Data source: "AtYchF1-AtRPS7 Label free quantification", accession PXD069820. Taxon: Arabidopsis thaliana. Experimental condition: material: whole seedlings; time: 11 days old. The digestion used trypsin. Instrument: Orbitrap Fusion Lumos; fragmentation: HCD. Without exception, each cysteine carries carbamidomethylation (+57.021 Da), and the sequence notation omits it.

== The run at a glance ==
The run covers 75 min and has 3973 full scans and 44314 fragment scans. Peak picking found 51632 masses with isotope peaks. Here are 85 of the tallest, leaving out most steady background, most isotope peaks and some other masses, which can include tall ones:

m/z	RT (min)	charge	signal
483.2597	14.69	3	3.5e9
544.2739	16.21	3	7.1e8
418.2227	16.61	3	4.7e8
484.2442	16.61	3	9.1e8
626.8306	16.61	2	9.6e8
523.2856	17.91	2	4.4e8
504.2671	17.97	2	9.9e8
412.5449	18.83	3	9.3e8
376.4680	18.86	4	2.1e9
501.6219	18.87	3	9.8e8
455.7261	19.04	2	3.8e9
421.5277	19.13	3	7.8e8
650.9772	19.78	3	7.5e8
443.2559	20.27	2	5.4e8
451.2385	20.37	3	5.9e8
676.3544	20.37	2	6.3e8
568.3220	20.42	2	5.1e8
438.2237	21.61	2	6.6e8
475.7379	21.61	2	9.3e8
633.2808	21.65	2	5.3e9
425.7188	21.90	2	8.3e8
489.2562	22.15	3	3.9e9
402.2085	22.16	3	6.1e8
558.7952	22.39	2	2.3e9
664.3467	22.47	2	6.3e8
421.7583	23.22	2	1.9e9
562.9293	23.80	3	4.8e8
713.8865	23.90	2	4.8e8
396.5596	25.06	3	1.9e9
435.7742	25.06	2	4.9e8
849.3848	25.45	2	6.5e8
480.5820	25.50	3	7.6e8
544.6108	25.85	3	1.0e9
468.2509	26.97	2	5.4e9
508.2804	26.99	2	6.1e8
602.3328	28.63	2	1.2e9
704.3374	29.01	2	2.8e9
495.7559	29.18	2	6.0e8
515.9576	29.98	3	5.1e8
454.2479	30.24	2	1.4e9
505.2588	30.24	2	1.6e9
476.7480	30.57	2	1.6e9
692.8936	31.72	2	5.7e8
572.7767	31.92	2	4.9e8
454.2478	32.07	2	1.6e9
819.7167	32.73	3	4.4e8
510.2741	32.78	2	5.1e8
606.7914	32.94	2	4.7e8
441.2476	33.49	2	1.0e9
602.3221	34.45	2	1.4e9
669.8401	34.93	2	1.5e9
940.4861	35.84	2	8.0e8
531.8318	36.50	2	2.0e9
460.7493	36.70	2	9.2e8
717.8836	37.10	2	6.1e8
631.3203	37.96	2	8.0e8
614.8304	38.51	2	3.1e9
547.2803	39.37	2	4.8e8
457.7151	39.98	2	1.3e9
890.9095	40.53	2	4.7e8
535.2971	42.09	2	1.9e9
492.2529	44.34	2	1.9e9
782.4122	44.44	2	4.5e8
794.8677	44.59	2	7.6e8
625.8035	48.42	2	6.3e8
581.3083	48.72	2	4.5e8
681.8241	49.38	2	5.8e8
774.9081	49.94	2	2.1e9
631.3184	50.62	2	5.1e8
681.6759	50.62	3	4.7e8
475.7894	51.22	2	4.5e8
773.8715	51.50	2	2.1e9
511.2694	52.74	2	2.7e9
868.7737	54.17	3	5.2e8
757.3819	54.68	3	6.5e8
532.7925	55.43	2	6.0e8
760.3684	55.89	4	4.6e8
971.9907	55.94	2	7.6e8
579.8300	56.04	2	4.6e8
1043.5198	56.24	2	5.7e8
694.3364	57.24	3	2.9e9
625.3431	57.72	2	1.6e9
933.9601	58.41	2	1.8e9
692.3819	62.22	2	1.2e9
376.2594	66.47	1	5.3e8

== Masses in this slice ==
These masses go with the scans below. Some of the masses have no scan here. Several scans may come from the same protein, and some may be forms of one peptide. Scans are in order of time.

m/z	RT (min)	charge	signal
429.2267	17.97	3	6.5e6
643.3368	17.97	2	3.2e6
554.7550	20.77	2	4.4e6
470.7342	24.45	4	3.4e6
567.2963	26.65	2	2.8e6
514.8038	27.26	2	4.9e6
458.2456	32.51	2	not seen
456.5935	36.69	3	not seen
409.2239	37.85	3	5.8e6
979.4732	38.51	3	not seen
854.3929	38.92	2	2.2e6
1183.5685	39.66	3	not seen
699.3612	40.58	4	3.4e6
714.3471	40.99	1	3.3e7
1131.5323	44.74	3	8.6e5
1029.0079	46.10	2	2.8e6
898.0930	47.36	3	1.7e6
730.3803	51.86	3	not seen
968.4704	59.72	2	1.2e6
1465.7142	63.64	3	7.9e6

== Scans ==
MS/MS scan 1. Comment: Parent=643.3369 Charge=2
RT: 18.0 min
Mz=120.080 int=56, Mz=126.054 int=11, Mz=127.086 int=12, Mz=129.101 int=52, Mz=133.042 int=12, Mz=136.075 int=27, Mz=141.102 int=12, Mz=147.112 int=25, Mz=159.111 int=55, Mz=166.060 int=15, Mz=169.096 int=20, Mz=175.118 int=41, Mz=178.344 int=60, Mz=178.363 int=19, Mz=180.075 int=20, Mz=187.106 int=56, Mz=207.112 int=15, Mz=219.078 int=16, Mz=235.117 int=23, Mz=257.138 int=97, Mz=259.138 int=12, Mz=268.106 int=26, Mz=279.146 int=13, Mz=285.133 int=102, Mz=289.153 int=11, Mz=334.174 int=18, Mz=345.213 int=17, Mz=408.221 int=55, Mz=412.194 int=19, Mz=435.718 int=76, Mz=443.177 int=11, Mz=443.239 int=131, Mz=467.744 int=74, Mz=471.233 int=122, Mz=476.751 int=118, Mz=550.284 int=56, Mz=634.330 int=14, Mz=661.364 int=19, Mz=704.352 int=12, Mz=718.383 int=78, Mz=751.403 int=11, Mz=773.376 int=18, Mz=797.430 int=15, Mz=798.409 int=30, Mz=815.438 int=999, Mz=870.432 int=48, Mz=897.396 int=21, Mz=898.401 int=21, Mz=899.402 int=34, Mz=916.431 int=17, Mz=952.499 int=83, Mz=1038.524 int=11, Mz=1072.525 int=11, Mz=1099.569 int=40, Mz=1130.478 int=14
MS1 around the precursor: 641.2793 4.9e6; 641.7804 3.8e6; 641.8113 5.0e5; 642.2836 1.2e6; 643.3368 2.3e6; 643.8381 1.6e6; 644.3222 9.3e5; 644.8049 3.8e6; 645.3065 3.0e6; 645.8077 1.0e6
Match: SVFHPGSNIATR [confident]
Identified fragments: 120.080 is imm F | 159.111 is a2 | 169.096 is b2-H2O | 175.118 is y1 | 187.106 is b2 | 235.117 is int. HP | 257.138 is int. FH-CO | 259.138 is y2-NH3 | 285.133 is int. FH | 334.174 is b3 | 408.221 is y8²⁺ | 443.239 is a4 | 467.744 is y9-H2O²⁺ | 471.233 is b4 | 476.751 is y9²⁺ | 550.284 is y10²⁺ | 634.330 is precursor-H2O²⁺ | 661.364 is y6 | 718.383 is y7 | 797.430 is y8-H2O | 798.409 is y8-NH3 | 815.438 is y8 | 952.499 is y9 | 1099.569 is y10

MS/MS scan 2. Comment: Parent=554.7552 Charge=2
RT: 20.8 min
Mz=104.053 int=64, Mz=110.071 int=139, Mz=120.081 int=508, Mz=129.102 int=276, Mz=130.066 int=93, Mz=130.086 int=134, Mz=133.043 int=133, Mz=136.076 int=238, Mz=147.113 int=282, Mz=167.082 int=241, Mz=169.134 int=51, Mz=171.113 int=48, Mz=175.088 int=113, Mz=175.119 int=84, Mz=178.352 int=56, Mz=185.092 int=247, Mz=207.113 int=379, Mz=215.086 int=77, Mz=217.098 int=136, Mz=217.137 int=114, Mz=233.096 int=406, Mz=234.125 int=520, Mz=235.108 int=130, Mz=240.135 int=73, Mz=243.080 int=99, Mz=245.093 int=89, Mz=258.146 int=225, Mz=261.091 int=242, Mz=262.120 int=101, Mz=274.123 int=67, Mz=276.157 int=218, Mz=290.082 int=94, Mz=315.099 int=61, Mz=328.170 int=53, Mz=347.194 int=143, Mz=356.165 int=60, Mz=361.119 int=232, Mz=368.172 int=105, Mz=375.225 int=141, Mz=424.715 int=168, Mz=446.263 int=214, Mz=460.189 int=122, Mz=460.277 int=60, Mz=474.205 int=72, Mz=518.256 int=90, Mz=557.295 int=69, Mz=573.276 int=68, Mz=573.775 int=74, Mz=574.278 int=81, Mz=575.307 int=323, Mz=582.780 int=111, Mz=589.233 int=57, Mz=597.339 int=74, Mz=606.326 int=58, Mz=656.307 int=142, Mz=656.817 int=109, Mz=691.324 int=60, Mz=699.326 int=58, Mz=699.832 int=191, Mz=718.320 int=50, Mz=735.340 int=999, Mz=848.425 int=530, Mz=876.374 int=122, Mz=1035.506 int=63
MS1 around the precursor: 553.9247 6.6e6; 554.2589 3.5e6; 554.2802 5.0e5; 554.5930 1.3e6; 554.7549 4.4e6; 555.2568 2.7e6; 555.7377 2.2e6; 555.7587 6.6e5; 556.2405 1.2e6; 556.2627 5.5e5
Match: EMICEAVEK [confident]
Identified fragments: 104.053 is imm M | 129.102 is y1-H2O | 130.086 is y1-NH3 | 133.043 is imm C(cam) | 147.113 is y1 | 171.113 is int. AV | 233.096 is a2 | 243.080 is b2-H2O | 258.146 is y2-H2O | 261.091 is b2 | 274.123 is int. IC | 276.157 is y2 | 290.082 is int. CE | 356.165 is b3-H2O | 361.119 is int. CEA | 368.172 is y6²⁺ | 375.225 is y3 | 424.715 is y7²⁺ | 446.263 is y4 | 460.189 is int. CEAV | 474.205 is int. ICEA | 557.295 is y5-H2O | 575.307 is y5 | 735.340 is y6 | 848.425 is y7

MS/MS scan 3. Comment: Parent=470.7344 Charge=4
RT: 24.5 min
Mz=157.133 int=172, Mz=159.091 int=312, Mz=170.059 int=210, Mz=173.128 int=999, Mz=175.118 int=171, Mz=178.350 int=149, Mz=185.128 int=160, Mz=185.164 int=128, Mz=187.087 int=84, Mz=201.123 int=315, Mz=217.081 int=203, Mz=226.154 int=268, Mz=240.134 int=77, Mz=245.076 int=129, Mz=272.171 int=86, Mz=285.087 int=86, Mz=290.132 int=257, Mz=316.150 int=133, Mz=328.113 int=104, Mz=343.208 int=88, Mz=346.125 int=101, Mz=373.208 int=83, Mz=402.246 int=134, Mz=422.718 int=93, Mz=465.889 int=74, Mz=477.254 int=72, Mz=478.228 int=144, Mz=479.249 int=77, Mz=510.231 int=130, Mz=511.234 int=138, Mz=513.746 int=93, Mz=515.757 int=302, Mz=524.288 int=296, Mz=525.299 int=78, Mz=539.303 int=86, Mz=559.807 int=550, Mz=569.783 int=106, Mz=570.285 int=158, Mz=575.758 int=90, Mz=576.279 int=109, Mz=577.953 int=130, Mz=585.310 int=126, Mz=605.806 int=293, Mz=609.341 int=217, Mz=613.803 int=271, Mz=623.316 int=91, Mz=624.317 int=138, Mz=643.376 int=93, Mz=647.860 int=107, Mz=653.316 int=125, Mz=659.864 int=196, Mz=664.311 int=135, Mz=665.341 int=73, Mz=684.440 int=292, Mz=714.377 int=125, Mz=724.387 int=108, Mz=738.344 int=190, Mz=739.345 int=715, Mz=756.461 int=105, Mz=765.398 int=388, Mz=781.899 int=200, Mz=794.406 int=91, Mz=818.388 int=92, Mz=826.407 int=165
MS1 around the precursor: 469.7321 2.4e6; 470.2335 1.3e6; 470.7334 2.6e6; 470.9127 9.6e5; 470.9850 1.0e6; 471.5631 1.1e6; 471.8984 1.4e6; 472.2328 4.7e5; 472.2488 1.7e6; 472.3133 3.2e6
Match: MWDETVAGPKPEHGLGR [confident]
Identified fragments: 159.091 is imm W | 175.118 is y1 | 290.132 is a2 | 328.113 is int. DET-H2O | 346.125 is int. DET | 402.246 is y4 | 524.288 is y10²⁺ | 539.303 is y5 | 559.807 is y11²⁺ | 609.341 is y12²⁺ | 659.864 is y13²⁺ | 724.387 is y14²⁺ | 765.398 is y7 | 781.899 is y15²⁺

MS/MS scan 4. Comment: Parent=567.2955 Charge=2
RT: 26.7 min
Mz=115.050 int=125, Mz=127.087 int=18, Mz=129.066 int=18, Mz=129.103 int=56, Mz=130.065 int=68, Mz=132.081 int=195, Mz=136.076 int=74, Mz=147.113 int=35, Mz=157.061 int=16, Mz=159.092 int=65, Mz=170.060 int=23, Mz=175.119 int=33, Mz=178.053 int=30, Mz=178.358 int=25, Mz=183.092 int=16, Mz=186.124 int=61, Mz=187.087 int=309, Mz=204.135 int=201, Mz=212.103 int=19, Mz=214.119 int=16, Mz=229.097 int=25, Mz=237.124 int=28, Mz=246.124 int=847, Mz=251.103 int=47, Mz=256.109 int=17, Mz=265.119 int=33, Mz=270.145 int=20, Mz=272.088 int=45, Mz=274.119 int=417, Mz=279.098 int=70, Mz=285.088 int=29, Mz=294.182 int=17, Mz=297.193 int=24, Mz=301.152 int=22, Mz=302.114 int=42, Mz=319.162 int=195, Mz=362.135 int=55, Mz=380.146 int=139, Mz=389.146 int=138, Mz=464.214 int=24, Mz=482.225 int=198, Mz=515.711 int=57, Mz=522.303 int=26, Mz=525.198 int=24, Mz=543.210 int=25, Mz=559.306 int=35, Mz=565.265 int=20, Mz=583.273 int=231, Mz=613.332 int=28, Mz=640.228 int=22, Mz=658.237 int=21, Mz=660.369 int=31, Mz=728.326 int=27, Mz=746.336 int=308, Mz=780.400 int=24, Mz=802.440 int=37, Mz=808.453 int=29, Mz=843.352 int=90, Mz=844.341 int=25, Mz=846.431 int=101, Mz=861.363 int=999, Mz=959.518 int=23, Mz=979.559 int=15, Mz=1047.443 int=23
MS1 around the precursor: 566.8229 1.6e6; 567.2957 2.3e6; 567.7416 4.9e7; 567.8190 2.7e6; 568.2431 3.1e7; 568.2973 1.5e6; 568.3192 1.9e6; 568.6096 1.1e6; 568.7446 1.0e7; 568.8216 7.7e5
Match: SSLGESLEGVR [probable]
Identified fragments: 157.061 is b2-H2O | 175.119 is y1 | 270.145 is b3-H2O | 660.369 is y6 | 846.431 is y8 | 959.518 is y9
Probably co-isolated: SWDYTYDGK/2 at m/z 567.74, with 147.113 is y1 | 204.135 is y2 | 274.119 is b2 | 319.162 is y3 | 389.146 is b3 | 482.225 is y4 | 583.273 is y5 | 746.336 is y6 | 861.363 is y7 | 1047.443 is y8

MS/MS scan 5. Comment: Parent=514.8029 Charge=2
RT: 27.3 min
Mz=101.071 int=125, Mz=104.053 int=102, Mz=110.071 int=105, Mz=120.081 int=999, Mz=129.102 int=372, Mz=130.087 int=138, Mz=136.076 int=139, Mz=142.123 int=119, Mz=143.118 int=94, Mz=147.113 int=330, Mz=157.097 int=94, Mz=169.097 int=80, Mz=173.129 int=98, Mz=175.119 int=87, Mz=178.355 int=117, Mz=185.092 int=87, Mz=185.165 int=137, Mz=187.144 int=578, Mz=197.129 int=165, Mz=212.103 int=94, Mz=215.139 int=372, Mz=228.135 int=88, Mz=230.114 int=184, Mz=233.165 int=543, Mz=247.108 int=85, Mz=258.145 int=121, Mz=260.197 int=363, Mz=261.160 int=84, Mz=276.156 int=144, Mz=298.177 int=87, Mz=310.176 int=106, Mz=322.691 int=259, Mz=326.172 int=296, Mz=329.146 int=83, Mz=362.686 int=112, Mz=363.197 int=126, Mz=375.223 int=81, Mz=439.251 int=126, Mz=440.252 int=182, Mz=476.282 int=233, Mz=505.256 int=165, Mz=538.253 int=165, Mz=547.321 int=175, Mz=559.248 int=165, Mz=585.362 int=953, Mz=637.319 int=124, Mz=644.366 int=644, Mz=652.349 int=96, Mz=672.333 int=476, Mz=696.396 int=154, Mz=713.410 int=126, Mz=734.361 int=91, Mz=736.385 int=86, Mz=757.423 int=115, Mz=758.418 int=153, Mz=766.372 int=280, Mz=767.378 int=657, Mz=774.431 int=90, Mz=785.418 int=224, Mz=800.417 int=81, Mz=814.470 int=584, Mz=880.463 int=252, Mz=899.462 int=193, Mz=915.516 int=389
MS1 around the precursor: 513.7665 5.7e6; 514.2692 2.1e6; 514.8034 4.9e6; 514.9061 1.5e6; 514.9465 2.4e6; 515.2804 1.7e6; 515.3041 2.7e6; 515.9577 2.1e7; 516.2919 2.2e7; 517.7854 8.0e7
Match: ITTQPLDIK [confident]
Identified fragments: 101.071 is imm Q | 129.102 is y1-H2O | 130.087 is y1-NH3 | 147.113 is y1 | 187.144 is a2 | 197.129 is b2-H2O | 215.139 is b2 | 260.197 is y2 | 298.177 is b3-H2O | 326.172 is int. PLD | 375.223 is y3 | 440.252 is int. TQPL | 585.362 is y5 | 696.396 is y6-NH3 | 814.470 is y7 | 915.516 is y8

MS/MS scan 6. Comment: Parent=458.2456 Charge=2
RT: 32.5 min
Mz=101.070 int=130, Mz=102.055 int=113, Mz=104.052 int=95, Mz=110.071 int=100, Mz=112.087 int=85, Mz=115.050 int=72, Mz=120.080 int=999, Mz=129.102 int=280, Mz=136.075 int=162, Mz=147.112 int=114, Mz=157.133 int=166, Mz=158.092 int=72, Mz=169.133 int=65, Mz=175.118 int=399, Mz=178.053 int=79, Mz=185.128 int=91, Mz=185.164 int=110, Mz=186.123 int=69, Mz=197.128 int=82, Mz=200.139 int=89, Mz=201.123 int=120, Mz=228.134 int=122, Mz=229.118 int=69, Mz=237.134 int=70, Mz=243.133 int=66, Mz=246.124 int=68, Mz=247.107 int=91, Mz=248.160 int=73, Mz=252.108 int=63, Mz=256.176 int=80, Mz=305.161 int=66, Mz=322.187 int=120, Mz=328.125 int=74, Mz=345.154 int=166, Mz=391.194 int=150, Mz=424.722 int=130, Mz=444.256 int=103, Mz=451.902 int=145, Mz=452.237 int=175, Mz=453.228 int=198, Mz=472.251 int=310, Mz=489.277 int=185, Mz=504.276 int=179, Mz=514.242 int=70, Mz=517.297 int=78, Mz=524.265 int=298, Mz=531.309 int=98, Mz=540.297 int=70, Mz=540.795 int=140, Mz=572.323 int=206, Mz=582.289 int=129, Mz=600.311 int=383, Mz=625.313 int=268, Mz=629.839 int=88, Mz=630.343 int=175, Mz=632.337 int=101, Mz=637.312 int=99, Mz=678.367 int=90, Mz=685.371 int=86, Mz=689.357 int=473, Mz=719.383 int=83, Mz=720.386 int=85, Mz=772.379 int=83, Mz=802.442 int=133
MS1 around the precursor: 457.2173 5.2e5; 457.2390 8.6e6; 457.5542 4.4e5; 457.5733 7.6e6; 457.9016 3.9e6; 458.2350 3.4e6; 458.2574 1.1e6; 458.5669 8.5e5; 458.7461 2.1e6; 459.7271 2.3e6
Match: not identified

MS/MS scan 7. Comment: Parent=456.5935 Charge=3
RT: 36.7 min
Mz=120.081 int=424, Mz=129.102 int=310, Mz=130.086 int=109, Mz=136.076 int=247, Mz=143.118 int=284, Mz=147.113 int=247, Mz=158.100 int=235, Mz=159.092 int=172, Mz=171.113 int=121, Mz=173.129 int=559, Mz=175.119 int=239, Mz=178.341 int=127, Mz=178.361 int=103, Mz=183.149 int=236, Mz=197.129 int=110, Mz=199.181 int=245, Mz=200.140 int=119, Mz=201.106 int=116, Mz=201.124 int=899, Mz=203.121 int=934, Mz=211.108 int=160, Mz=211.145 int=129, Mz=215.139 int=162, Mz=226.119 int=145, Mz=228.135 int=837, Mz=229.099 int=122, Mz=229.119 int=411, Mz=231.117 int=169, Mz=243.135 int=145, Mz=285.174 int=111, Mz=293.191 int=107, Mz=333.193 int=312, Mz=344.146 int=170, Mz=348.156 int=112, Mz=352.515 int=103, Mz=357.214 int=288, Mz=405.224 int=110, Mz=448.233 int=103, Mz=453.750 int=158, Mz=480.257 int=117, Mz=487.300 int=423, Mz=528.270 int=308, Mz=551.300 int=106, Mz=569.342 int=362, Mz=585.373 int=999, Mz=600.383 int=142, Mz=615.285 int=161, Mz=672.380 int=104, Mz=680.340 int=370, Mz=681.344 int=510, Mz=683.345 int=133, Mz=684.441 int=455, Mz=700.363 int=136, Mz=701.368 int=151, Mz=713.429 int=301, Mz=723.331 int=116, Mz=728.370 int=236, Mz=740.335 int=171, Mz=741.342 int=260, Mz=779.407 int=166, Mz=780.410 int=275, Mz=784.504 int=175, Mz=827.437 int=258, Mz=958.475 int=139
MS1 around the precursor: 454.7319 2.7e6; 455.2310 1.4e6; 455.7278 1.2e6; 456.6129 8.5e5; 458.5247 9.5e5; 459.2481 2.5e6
Match: SLFLPHNVNIGR isolated at M+1 [possible]
Identified fragments: 120.081 is imm F | 173.129 is a2 | 175.119 is y1 | 201.124 is b2 | 405.224 is b7²⁺ | 453.750 is y8²⁺ | 672.380 is y6

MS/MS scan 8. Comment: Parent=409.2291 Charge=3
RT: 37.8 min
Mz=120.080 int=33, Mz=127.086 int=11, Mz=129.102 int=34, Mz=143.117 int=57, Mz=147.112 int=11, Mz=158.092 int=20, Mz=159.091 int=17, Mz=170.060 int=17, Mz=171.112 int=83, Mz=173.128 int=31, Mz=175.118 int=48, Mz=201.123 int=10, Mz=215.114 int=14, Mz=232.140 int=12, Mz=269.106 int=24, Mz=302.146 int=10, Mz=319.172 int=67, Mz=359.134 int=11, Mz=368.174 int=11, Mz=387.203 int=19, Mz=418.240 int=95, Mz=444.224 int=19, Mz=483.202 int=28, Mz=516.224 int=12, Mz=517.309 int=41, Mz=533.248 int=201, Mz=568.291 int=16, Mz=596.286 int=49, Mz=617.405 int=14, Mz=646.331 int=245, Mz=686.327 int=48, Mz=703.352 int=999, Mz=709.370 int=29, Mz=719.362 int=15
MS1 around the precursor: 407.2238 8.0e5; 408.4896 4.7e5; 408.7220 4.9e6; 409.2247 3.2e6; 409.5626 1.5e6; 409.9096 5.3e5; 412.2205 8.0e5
Match: MHVDLLVVGSR [confident]
Identified fragments: 158.092 is y1-NH3 | 175.118 is y1 | 269.106 is b2 | 302.146 is y3-NH3 | 319.172 is y3 | 368.174 is b3 | 418.240 is y4 | 483.202 is b4 | 517.309 is y5 | 568.291 is a5 | 596.286 is b5 | 709.370 is b6

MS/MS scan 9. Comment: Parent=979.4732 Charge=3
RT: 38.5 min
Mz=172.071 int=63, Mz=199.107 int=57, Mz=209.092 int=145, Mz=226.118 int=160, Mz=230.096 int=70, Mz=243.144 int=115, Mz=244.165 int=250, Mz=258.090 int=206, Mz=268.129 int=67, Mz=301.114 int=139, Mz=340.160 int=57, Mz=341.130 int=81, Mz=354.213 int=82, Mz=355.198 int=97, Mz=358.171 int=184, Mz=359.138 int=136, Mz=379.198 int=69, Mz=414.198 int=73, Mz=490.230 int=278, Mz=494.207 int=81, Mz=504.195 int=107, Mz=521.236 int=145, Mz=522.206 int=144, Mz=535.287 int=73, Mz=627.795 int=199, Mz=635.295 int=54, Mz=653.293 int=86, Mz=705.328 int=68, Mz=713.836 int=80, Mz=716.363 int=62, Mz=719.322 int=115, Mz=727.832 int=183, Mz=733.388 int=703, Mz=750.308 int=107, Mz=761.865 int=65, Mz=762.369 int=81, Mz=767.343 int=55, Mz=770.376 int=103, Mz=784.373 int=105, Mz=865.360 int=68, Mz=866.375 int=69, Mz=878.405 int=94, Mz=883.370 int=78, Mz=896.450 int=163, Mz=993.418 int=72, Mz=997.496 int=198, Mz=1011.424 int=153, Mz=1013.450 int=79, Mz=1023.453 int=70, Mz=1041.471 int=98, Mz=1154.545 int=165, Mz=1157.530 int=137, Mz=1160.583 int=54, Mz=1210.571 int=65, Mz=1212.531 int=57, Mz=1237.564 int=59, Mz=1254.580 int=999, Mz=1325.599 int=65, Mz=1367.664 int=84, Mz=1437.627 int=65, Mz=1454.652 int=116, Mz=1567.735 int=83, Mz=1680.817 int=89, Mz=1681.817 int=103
Match: NKDYGGDKYINGEIIPCTYPTYQPK isolated at M+2 [confident]
Identified fragments: 172.071 is int. NG | 199.107 is int. PT | 226.118 is b2-NH3 | 230.096 is int. PC-CO | 243.144 is b2 | 244.165 is y2 | 258.090 is int. PC | 301.114 is int. NGE | 340.160 is b3-H2O | 341.130 is int. PCT-H2O | 354.213 is y3-H2O | 355.198 is y3-NH3 | 358.171 is b3 | 359.138 is int. PCT | 414.198 is int. INGE | 490.230 is int. PTYQ | 521.236 is b4 | 535.287 is y4 | 627.795 is y10²⁺ | 716.363 is y6-NH3 | 719.322 is b13-NH3²⁺ | 727.832 is b13²⁺ | 733.388 is y6 | 750.308 is b7 | 784.373 is b14²⁺ | 878.405 is b8 | 896.450 is y7 | 997.496 is y8 | 1023.453 is b9-H2O | 1041.471 is b9 | 1154.545 is b10 | 1157.530 is y9 | 1237.564 is y10-NH3 | 1254.580 is y10 | 1325.599 is b12 | 1367.664 is y11 | 1437.627 is b13-NH3 | 1454.652 is b13 | 1567.735 is b14 | 1680.817 is b15 | 1681.817 is b15 M+1

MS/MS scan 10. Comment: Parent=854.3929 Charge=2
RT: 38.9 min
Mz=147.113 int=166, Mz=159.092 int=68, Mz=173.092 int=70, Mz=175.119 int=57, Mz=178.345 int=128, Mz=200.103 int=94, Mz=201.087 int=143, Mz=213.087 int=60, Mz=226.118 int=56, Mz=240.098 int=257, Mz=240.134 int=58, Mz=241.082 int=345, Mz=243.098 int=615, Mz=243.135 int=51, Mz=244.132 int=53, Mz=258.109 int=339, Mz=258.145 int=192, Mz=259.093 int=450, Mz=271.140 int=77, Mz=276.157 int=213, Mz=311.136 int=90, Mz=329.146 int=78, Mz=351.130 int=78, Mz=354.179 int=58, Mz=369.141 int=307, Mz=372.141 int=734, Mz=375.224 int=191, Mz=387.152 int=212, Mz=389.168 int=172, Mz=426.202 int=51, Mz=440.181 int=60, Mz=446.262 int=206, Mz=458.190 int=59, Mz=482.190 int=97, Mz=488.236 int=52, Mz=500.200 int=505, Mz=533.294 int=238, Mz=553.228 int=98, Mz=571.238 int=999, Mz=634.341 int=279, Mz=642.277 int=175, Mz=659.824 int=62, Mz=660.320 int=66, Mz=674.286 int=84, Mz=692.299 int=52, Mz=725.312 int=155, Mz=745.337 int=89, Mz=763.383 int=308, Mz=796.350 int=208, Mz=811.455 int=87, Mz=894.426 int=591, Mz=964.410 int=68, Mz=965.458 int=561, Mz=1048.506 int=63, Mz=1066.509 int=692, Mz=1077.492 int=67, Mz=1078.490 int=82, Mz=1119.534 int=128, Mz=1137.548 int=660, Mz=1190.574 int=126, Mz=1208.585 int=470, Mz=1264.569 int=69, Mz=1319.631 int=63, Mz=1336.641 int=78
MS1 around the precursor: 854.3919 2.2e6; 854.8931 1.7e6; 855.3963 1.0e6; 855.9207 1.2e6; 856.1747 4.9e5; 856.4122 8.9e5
Match: (+42.01)-AEEQAATAMETSAVEK [confident]
Identified fragments: 147.113 is y1 | 173.092 is int. AT | 200.103 is int. QA | 226.118 is int. AAT-H2O | 240.098 is int. EQ-H2O | 241.082 is int. EE-H2O | 243.098 is b2 | 244.132 is int. AAT | 258.109 is int. EQ | 258.145 is y2-H2O | 259.093 is int. EE | 271.140 is int. QAA | 276.157 is y2 | 311.136 is int. EQA-H2O | 329.146 is int. EQA | 369.141 is int. EEQ-H2O | 372.141 is b3 | 375.224 is y3 | 387.152 is int. EEQ | 389.168 is int. ETSA | 446.262 is y4 | 458.190 is int. EEQA | 482.190 is b4-H2O | 500.200 is b4 | 533.294 is y5 | 553.228 is b5-H2O | 571.238 is b5 | 634.341 is y6 | 642.277 is b6 | 659.824 is y13-H2O²⁺ | 660.320 is y13-H2O²⁺ M+1 | 725.312 is b7-H2O | 763.383 is y7 | 796.350 is b8-H2O | 894.426 is y8 | 965.458 is y9 | 1048.506 is y10-H2O | 1066.509 is y10 | 1119.534 is y11-H2O | 1137.548 is y11 | 1190.574 is y12-H2O | 1208.585 is y12 | 1336.641 is y13

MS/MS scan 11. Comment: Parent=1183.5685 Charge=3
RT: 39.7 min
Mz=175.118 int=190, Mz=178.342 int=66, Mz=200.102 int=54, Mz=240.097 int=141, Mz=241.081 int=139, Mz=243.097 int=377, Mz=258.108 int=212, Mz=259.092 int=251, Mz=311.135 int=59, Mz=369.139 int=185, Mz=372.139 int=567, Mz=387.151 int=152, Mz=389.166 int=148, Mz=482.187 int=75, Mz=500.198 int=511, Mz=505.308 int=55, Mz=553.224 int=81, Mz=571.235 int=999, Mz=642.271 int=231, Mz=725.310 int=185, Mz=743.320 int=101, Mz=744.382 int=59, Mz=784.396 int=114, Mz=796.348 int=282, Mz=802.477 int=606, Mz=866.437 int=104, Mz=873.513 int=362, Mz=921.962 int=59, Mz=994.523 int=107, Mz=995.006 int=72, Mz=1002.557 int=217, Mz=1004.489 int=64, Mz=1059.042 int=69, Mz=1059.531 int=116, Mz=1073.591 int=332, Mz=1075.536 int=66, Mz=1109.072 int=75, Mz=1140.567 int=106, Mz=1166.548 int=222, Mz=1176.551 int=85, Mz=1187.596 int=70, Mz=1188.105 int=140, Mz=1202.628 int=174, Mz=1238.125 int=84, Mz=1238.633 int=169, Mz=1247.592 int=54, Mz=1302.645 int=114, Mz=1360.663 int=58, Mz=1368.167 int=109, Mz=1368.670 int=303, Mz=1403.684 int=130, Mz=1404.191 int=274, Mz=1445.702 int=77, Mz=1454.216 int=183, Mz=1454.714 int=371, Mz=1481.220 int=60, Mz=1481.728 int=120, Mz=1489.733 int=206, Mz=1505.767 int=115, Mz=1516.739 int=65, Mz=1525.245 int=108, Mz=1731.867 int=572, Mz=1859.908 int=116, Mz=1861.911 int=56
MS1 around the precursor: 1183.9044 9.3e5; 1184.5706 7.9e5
Against scan 10, the neutral mass is about 1840.91 Da heavier. Recurring here: that scan's b2, b3, b4, b5 and b6.
Match: (+42.01)-AEEQAATAMETSAVEKQPETTTEAEAPSLTTKR [confident]
Identified fragments: 175.118 is y1 | 200.102 is int. QA | 240.097 is int. EQ-H2O | 241.081 is int. EE-H2O | 243.097 is b2 | 258.108 is int. EQ | 259.092 is int. EE | 369.139 is int. EEQ-H2O | 372.139 is b3 | 387.151 is int. EEQ | 389.166 is int. ETSA | 482.187 is b4-H2O | 500.198 is b4 | 505.308 is y4 | 553.224 is b5-H2O | 571.235 is b5 | 642.271 is b6 | 725.310 is b7-H2O | 743.320 is b7 | 744.382 is y14-H2O²⁺ | 796.348 is b8-H2O | 802.477 is y7 | 866.437 is y16²⁺ | 873.513 is y8 | 921.962 is y17-NH3²⁺ | 994.523 is y18²⁺ | 1002.557 is y9 | 1059.042 is y19²⁺ | 1073.591 is y10 | 1187.596 is y22²⁺ | 1188.105 is y22²⁺ M+1 | 1202.628 is y11 | 1238.125 is y23²⁺ | 1238.633 is y23²⁺ M+1 | 1302.645 is y24²⁺ | 1368.167 is y25²⁺ | 1368.670 is y25²⁺ M+1 | 1403.684 is y26²⁺ | 1404.191 is y26²⁺ M+1 | 1445.702 is y27-NH3²⁺ | 1454.216 is y27²⁺ | 1454.714 is y27²⁺ M+1 | 1481.220 is y28-NH3²⁺ | 1481.728 is y28-NH3²⁺ M+1 | 1489.733 is y28²⁺ | 1505.767 is y14 | 1516.739 is y29-NH3²⁺ | 1525.245 is y29²⁺ | 1731.867 is y16 | 1859.908 is y17

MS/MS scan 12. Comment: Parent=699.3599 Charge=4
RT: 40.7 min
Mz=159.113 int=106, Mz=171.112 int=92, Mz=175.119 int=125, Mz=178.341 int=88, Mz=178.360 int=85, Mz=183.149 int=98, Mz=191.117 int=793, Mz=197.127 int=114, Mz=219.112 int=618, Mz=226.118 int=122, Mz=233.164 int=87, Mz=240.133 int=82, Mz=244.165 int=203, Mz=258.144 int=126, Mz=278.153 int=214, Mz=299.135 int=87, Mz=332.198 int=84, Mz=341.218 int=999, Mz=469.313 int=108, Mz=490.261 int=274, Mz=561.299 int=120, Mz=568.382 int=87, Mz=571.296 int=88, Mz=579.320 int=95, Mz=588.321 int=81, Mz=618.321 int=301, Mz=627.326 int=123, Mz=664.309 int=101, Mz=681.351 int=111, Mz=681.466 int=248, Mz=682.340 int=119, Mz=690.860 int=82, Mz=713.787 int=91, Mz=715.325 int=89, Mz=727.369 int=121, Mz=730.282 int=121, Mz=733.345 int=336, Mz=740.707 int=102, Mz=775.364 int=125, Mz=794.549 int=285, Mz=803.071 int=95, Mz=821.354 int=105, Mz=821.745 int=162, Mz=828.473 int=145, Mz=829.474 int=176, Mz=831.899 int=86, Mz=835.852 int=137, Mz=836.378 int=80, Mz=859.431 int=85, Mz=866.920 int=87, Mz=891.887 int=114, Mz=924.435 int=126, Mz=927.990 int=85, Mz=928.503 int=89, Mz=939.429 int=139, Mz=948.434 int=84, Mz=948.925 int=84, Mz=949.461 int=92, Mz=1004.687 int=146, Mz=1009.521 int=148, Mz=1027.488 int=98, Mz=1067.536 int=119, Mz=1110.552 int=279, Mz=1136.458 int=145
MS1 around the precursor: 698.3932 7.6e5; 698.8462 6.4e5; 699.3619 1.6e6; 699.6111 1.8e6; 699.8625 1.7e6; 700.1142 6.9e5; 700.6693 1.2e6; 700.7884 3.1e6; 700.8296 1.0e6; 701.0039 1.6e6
Match: AFLGSVSDYCAHHANCPILIVKPPK [confident]
Identified fragments: 171.112 is y3²⁺ | 191.117 is a2 | 219.112 is b2 | 240.133 is int. LGS-H2O | 244.165 is y2 | 258.144 is int. LGS | 332.198 is b3 | 341.218 is y3 | 469.313 is y4 | 568.382 is y5 | 681.466 is y6 | 740.707 is y19³⁺ | 794.549 is y7 | 821.745 is y22³⁺ | 859.431 is y23³⁺ | 927.990 is y16²⁺ | 1004.687 is y9 | 1009.521 is y17²⁺ | 1110.552 is y19²⁺

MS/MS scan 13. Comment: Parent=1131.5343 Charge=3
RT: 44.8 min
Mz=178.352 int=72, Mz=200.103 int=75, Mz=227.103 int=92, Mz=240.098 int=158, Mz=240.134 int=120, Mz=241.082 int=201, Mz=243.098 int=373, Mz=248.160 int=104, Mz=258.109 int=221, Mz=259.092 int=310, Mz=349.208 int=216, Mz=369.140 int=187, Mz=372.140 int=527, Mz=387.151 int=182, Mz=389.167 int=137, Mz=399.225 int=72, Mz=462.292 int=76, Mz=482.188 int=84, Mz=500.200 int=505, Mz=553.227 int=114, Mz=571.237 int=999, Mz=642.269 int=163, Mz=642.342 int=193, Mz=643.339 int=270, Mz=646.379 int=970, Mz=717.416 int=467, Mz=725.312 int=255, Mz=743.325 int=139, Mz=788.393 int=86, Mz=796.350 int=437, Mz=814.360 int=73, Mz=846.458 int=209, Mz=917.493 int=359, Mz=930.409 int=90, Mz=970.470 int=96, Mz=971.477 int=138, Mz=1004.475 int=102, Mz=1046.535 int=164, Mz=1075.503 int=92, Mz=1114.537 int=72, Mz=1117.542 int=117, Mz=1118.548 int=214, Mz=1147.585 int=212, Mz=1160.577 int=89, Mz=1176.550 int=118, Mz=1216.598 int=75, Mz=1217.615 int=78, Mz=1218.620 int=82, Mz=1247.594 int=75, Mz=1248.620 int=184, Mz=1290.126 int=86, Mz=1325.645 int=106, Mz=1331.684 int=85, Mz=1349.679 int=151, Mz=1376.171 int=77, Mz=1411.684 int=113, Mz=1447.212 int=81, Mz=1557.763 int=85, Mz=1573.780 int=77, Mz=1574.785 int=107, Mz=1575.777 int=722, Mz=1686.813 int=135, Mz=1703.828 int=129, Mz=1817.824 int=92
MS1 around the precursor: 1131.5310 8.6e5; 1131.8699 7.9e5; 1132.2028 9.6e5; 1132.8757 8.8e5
Against scan 11, the neutral mass is about 156.10 Da lighter. Shared peaks include scan 11's b2, b3, b4, b5, b6 and b7. Shifted by that mass: scan 11's y4 to 349.208 (y3 here), y7 to 646.379 (y6 here), y8 to 717.416 (y7 here), y9 to 846.458 (y8 here), y10 to 917.493 (y9 here).
Match: (+42.01)-AEEQAATAMETSAVEKQPETTTEAEAPSLTTK [confident]
Identified fragments: 200.103 is int. QA | 227.103 is int. PE | 240.098 is int. EQ-H2O | 241.082 is int. EE-H2O | 243.098 is b2 | 248.160 is y2 | 258.109 is int. EQ | 259.092 is int. EE | 349.208 is y3 | 369.140 is int. EEQ-H2O | 372.140 is b3 | 387.151 is int. EEQ | 389.167 is int. ETSA | 399.225 is int. PSLT | 462.292 is y4 | 482.188 is b4-H2O | 500.200 is b4 | 553.227 is b5-H2O | 571.237 is b5 | 642.269 is b6 | 646.379 is y6 | 717.416 is y7 | 725.312 is b7-H2O | 743.325 is b7 | 788.393 is y15²⁺ | 796.350 is b8-H2O | 814.360 is b8 | 846.458 is y8 | 917.493 is y9 | 1046.535 is y10 | 1147.585 is y11 | 1290.126 is y24²⁺ | 1325.645 is y25²⁺ | 1349.679 is y13 | 1376.171 is y26²⁺ | 1411.684 is y27²⁺ | 1447.212 is y28²⁺ | 1557.763 is y15-H2O | 1575.777 is y15 | 1686.813 is y16-NH3 | 1703.828 is y16 | 1817.824 is b17

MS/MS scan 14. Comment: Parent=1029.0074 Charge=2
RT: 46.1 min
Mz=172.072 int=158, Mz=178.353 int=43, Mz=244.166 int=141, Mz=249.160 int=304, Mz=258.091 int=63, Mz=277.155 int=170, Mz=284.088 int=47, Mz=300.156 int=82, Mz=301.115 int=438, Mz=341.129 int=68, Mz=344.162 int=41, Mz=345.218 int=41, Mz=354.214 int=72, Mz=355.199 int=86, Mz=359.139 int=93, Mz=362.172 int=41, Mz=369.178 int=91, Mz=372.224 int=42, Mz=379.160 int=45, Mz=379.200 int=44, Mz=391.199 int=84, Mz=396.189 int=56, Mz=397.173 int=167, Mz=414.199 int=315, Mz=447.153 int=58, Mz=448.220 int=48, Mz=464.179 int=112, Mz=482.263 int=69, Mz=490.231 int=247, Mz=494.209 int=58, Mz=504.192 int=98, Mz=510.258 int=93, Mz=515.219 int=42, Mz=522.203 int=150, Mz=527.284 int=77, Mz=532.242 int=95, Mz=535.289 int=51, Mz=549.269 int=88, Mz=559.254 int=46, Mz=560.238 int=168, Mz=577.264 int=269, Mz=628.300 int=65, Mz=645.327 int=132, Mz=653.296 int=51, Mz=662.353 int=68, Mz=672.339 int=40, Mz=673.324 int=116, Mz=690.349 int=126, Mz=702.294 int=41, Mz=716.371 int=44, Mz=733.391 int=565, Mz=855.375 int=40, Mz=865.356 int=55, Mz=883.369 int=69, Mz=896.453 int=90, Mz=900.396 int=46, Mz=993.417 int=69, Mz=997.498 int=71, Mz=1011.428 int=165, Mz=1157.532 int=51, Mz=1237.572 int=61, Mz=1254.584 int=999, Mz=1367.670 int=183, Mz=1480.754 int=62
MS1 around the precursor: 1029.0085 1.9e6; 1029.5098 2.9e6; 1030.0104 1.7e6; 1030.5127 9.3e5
Match: YINGEIIPCTYPTYQPK [confident]
Identified fragments: 172.072 is int. NG | 244.166 is y2 | 249.160 is a2 | 258.091 is int. PC | 277.155 is b2 | 300.156 is int. GEI | 301.115 is int. NGE | 341.129 is int. PCT-H2O | 344.162 is int. TYP-H2O | 354.214 is y3-H2O | 355.199 is y3-NH3 | 359.139 is int. PCT | 362.172 is int. TYP | 372.224 is y3 | 391.199 is b3 | 414.199 is int. INGE | 448.220 is b4 | 490.231 is int. PTYQ | 522.203 is int. PCTY | 535.289 is y4 | 549.269 is a5 | 559.254 is b5-H2O | 560.238 is b5-NH3 | 577.264 is b5 | 662.353 is a6 | 672.339 is b6-H2O | 673.324 is b6-NH3 | 690.349 is b6 | 733.391 is y6 | 896.453 is y7 | 997.498 is y8 | 1157.532 is y9 | 1254.584 is y10 | 1367.670 is y11 | 1480.754 is y12

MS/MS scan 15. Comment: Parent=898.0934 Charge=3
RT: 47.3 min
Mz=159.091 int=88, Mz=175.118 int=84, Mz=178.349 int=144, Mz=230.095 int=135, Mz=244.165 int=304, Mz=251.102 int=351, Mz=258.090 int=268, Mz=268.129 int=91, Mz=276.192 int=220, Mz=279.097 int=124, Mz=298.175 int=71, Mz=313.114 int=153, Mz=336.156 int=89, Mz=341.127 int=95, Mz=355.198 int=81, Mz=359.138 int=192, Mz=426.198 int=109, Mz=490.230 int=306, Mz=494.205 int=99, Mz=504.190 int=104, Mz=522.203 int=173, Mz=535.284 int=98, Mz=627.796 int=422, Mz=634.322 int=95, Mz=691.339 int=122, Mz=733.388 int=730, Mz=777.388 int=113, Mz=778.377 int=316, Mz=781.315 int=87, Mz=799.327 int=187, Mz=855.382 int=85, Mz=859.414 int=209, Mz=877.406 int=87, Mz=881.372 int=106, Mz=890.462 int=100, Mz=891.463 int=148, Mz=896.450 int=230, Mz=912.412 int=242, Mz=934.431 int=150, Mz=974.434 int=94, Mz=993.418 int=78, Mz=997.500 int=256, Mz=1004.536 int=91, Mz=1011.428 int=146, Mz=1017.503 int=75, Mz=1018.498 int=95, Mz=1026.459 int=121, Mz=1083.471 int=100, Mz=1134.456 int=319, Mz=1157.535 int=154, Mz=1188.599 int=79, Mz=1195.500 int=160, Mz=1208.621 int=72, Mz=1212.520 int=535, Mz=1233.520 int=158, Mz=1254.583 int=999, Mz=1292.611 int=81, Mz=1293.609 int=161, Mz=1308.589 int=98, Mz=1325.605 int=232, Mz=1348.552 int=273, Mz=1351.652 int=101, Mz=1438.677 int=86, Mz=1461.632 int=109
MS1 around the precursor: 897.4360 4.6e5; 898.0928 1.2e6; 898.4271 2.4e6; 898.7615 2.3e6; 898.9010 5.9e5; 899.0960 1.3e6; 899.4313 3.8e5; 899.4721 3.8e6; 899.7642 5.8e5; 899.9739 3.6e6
Relative to scan 14, this peptide measures about 635.26 Da heavier. Shared peaks include scan 14's y2, y4, y6, y7, y8, y9 and y10. Shifted by that mass: that scan's b2 to 912.412 (b8 here), b3 to 1026.459 (b9 here), b4 to 1083.471 (b10 here), b5 to 1212.520 (b11 here), b6 to 1325.605 (b12 here).
Match: DYGGDKYINGEIIPCTYPTYQPK [confident]
Identified fragments: 230.095 is int. PC-CO | 244.165 is y2 | 251.102 is a2 | 258.090 is int. PC | 279.097 is b2 | 341.127 is int. PCT-H2O | 355.198 is y3-NH3 | 359.138 is int. PCT | 490.230 is int. PTYQ | 522.203 is int. PCTY | 535.284 is y4 | 627.796 is y10²⁺ | 733.388 is y6 | 781.315 is b7-H2O | 799.327 is b7 | 896.450 is y7 | 912.412 is b8 | 997.500 is y8 | 1026.459 is b9 | 1083.471 is b10 | 1157.535 is y9 | 1195.500 is b11-NH3 | 1212.520 is b11 | 1254.583 is y10 | 1308.589 is b12-NH3 | 1325.605 is b12 | 1438.677 is b13

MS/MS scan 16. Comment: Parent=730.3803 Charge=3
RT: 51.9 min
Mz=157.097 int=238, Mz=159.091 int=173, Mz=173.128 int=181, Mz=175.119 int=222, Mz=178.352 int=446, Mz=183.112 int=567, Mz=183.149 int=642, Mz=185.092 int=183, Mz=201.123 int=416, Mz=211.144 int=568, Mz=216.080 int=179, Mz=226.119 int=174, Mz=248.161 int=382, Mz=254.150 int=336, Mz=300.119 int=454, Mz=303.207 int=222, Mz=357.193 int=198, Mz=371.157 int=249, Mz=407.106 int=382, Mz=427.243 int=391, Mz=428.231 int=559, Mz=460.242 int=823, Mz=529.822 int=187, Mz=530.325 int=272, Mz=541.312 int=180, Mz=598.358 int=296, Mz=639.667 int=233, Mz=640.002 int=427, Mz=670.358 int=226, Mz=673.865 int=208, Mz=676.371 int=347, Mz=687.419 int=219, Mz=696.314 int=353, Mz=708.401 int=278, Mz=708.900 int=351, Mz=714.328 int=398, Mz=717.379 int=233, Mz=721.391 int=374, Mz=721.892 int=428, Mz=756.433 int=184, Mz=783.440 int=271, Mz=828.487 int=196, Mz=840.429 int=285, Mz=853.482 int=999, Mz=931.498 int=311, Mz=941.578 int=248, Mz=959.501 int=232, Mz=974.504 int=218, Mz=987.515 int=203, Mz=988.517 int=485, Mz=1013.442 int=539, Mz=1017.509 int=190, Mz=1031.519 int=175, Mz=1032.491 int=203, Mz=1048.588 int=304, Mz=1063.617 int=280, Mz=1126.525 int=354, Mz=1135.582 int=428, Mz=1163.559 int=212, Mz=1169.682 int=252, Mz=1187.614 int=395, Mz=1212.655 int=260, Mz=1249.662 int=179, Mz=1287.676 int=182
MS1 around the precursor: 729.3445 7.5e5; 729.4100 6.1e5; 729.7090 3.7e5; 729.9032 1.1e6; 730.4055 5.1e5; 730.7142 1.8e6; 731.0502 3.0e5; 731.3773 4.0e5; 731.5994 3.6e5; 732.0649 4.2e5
Match: DFHGGSIPSDLPLPSAPGVTPK [probable]
Identified fragments: 427.243 is y9²⁺ | 598.358 is y6 | 696.314 is b7-H2O | 714.328 is b7 | 756.433 is y8 | 853.482 is y9 | 1013.442 is b10 | 1063.617 is y11 | 1126.525 is b11

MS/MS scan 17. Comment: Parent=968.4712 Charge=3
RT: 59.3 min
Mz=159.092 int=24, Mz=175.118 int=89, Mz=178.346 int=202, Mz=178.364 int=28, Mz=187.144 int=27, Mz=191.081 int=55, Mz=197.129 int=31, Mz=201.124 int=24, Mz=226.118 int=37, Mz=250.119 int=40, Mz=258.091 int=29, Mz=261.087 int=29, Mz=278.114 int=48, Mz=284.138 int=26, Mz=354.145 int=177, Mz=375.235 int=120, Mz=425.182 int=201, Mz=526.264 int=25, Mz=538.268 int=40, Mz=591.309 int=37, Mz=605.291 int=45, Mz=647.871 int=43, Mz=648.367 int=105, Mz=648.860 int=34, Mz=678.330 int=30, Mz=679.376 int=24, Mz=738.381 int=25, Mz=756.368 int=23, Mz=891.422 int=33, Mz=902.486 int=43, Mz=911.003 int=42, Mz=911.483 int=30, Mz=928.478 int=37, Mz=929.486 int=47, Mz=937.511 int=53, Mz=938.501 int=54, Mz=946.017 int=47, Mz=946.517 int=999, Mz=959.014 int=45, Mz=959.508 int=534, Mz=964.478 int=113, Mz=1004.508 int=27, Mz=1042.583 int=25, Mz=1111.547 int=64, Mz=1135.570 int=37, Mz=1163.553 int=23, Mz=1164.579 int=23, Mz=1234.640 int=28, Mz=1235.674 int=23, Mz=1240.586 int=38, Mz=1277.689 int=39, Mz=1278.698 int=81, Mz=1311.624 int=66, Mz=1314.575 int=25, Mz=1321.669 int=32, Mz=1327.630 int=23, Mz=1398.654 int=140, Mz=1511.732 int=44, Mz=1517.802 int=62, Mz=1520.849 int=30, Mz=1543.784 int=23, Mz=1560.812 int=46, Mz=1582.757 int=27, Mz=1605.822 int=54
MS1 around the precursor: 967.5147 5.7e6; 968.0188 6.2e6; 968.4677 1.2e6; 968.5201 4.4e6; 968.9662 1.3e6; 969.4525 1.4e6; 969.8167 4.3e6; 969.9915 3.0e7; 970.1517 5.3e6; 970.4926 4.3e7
Match: none found

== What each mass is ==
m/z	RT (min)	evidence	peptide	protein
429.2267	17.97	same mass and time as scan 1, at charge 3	SVFHPGSNIATR	DRMH1
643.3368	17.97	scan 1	SVFHPGSNIATR	DRMH1
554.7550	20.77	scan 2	EMICEAVEK	AT3G11930 protein (B9DG73)
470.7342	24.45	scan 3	MWDETVAGPKPEHGLGR	DRMH1
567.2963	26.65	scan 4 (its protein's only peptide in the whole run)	SSLGESLEGVR	Uncharacterized protein K10A8_90 (Q9LF63) (rests on one peptide)
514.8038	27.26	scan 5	ITTQPLDIK	DRMH1
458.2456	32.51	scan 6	unassigned	-
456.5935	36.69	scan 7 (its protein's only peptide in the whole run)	SLFLPHNVNIGR isolated at M+1 (uncertain)	T23J18.15 (Q9LPY6), if the peptide is right (rests on one peptide)
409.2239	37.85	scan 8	MHVDLLVVGSR	AT3G11930 protein (B9DG73)
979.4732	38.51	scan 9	NKDYGGDKYINGEIIPCTYPTYQPK isolated at M+2	MORF9
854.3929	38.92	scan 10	(+42.01)-AEEQAATAMETSAVEK	AT3G11930 protein (B9DG73)
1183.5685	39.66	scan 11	(+42.01)-AEEQAATAMETSAVEKQPETTTEAEAPSLTTKR	AT3G11930 protein (B9DG73)
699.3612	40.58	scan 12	AFLGSVSDYCAHHANCPILIVKPPK	AT3G11930 protein (B9DG73)
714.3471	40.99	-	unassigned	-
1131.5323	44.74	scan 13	(+42.01)-AEEQAATAMETSAVEKQPETTTEAEAPSLTTK	AT3G11930 protein (B9DG73)
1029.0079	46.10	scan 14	YINGEIIPCTYPTYQPK	MORF9
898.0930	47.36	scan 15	DYGGDKYINGEIIPCTYPTYQPK	MORF9
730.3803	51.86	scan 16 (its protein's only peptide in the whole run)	DFHGGSIPSDLPLPSAPGVTPK	T23J18.15 (Q9LPY6) (rests on one peptide)
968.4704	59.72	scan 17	unassigned	-
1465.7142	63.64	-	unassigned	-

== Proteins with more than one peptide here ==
- Scans 1, 3 and 5: 3 peptides of Dormancy-associated protein homolog 1 (DRMH1, P93017). These scans cover residues 1-17, 22-30 and 65-76 of its 108 residues.
- Scans 2, 8, 10, 11, 12 and 13: 6 peptides of AT3G11930 protein (At3g11930, B9DG73). These scans cover residues 2-34, 145-164 and 198-222 of its 226 residues.
- Scans 9, 14 and 15: 3 peptides of Multiple organellar RNA editing factor 9, chloroplastic (MORF9, Q9LPZ1). These scans cover residues 171-195 of its 232 residues.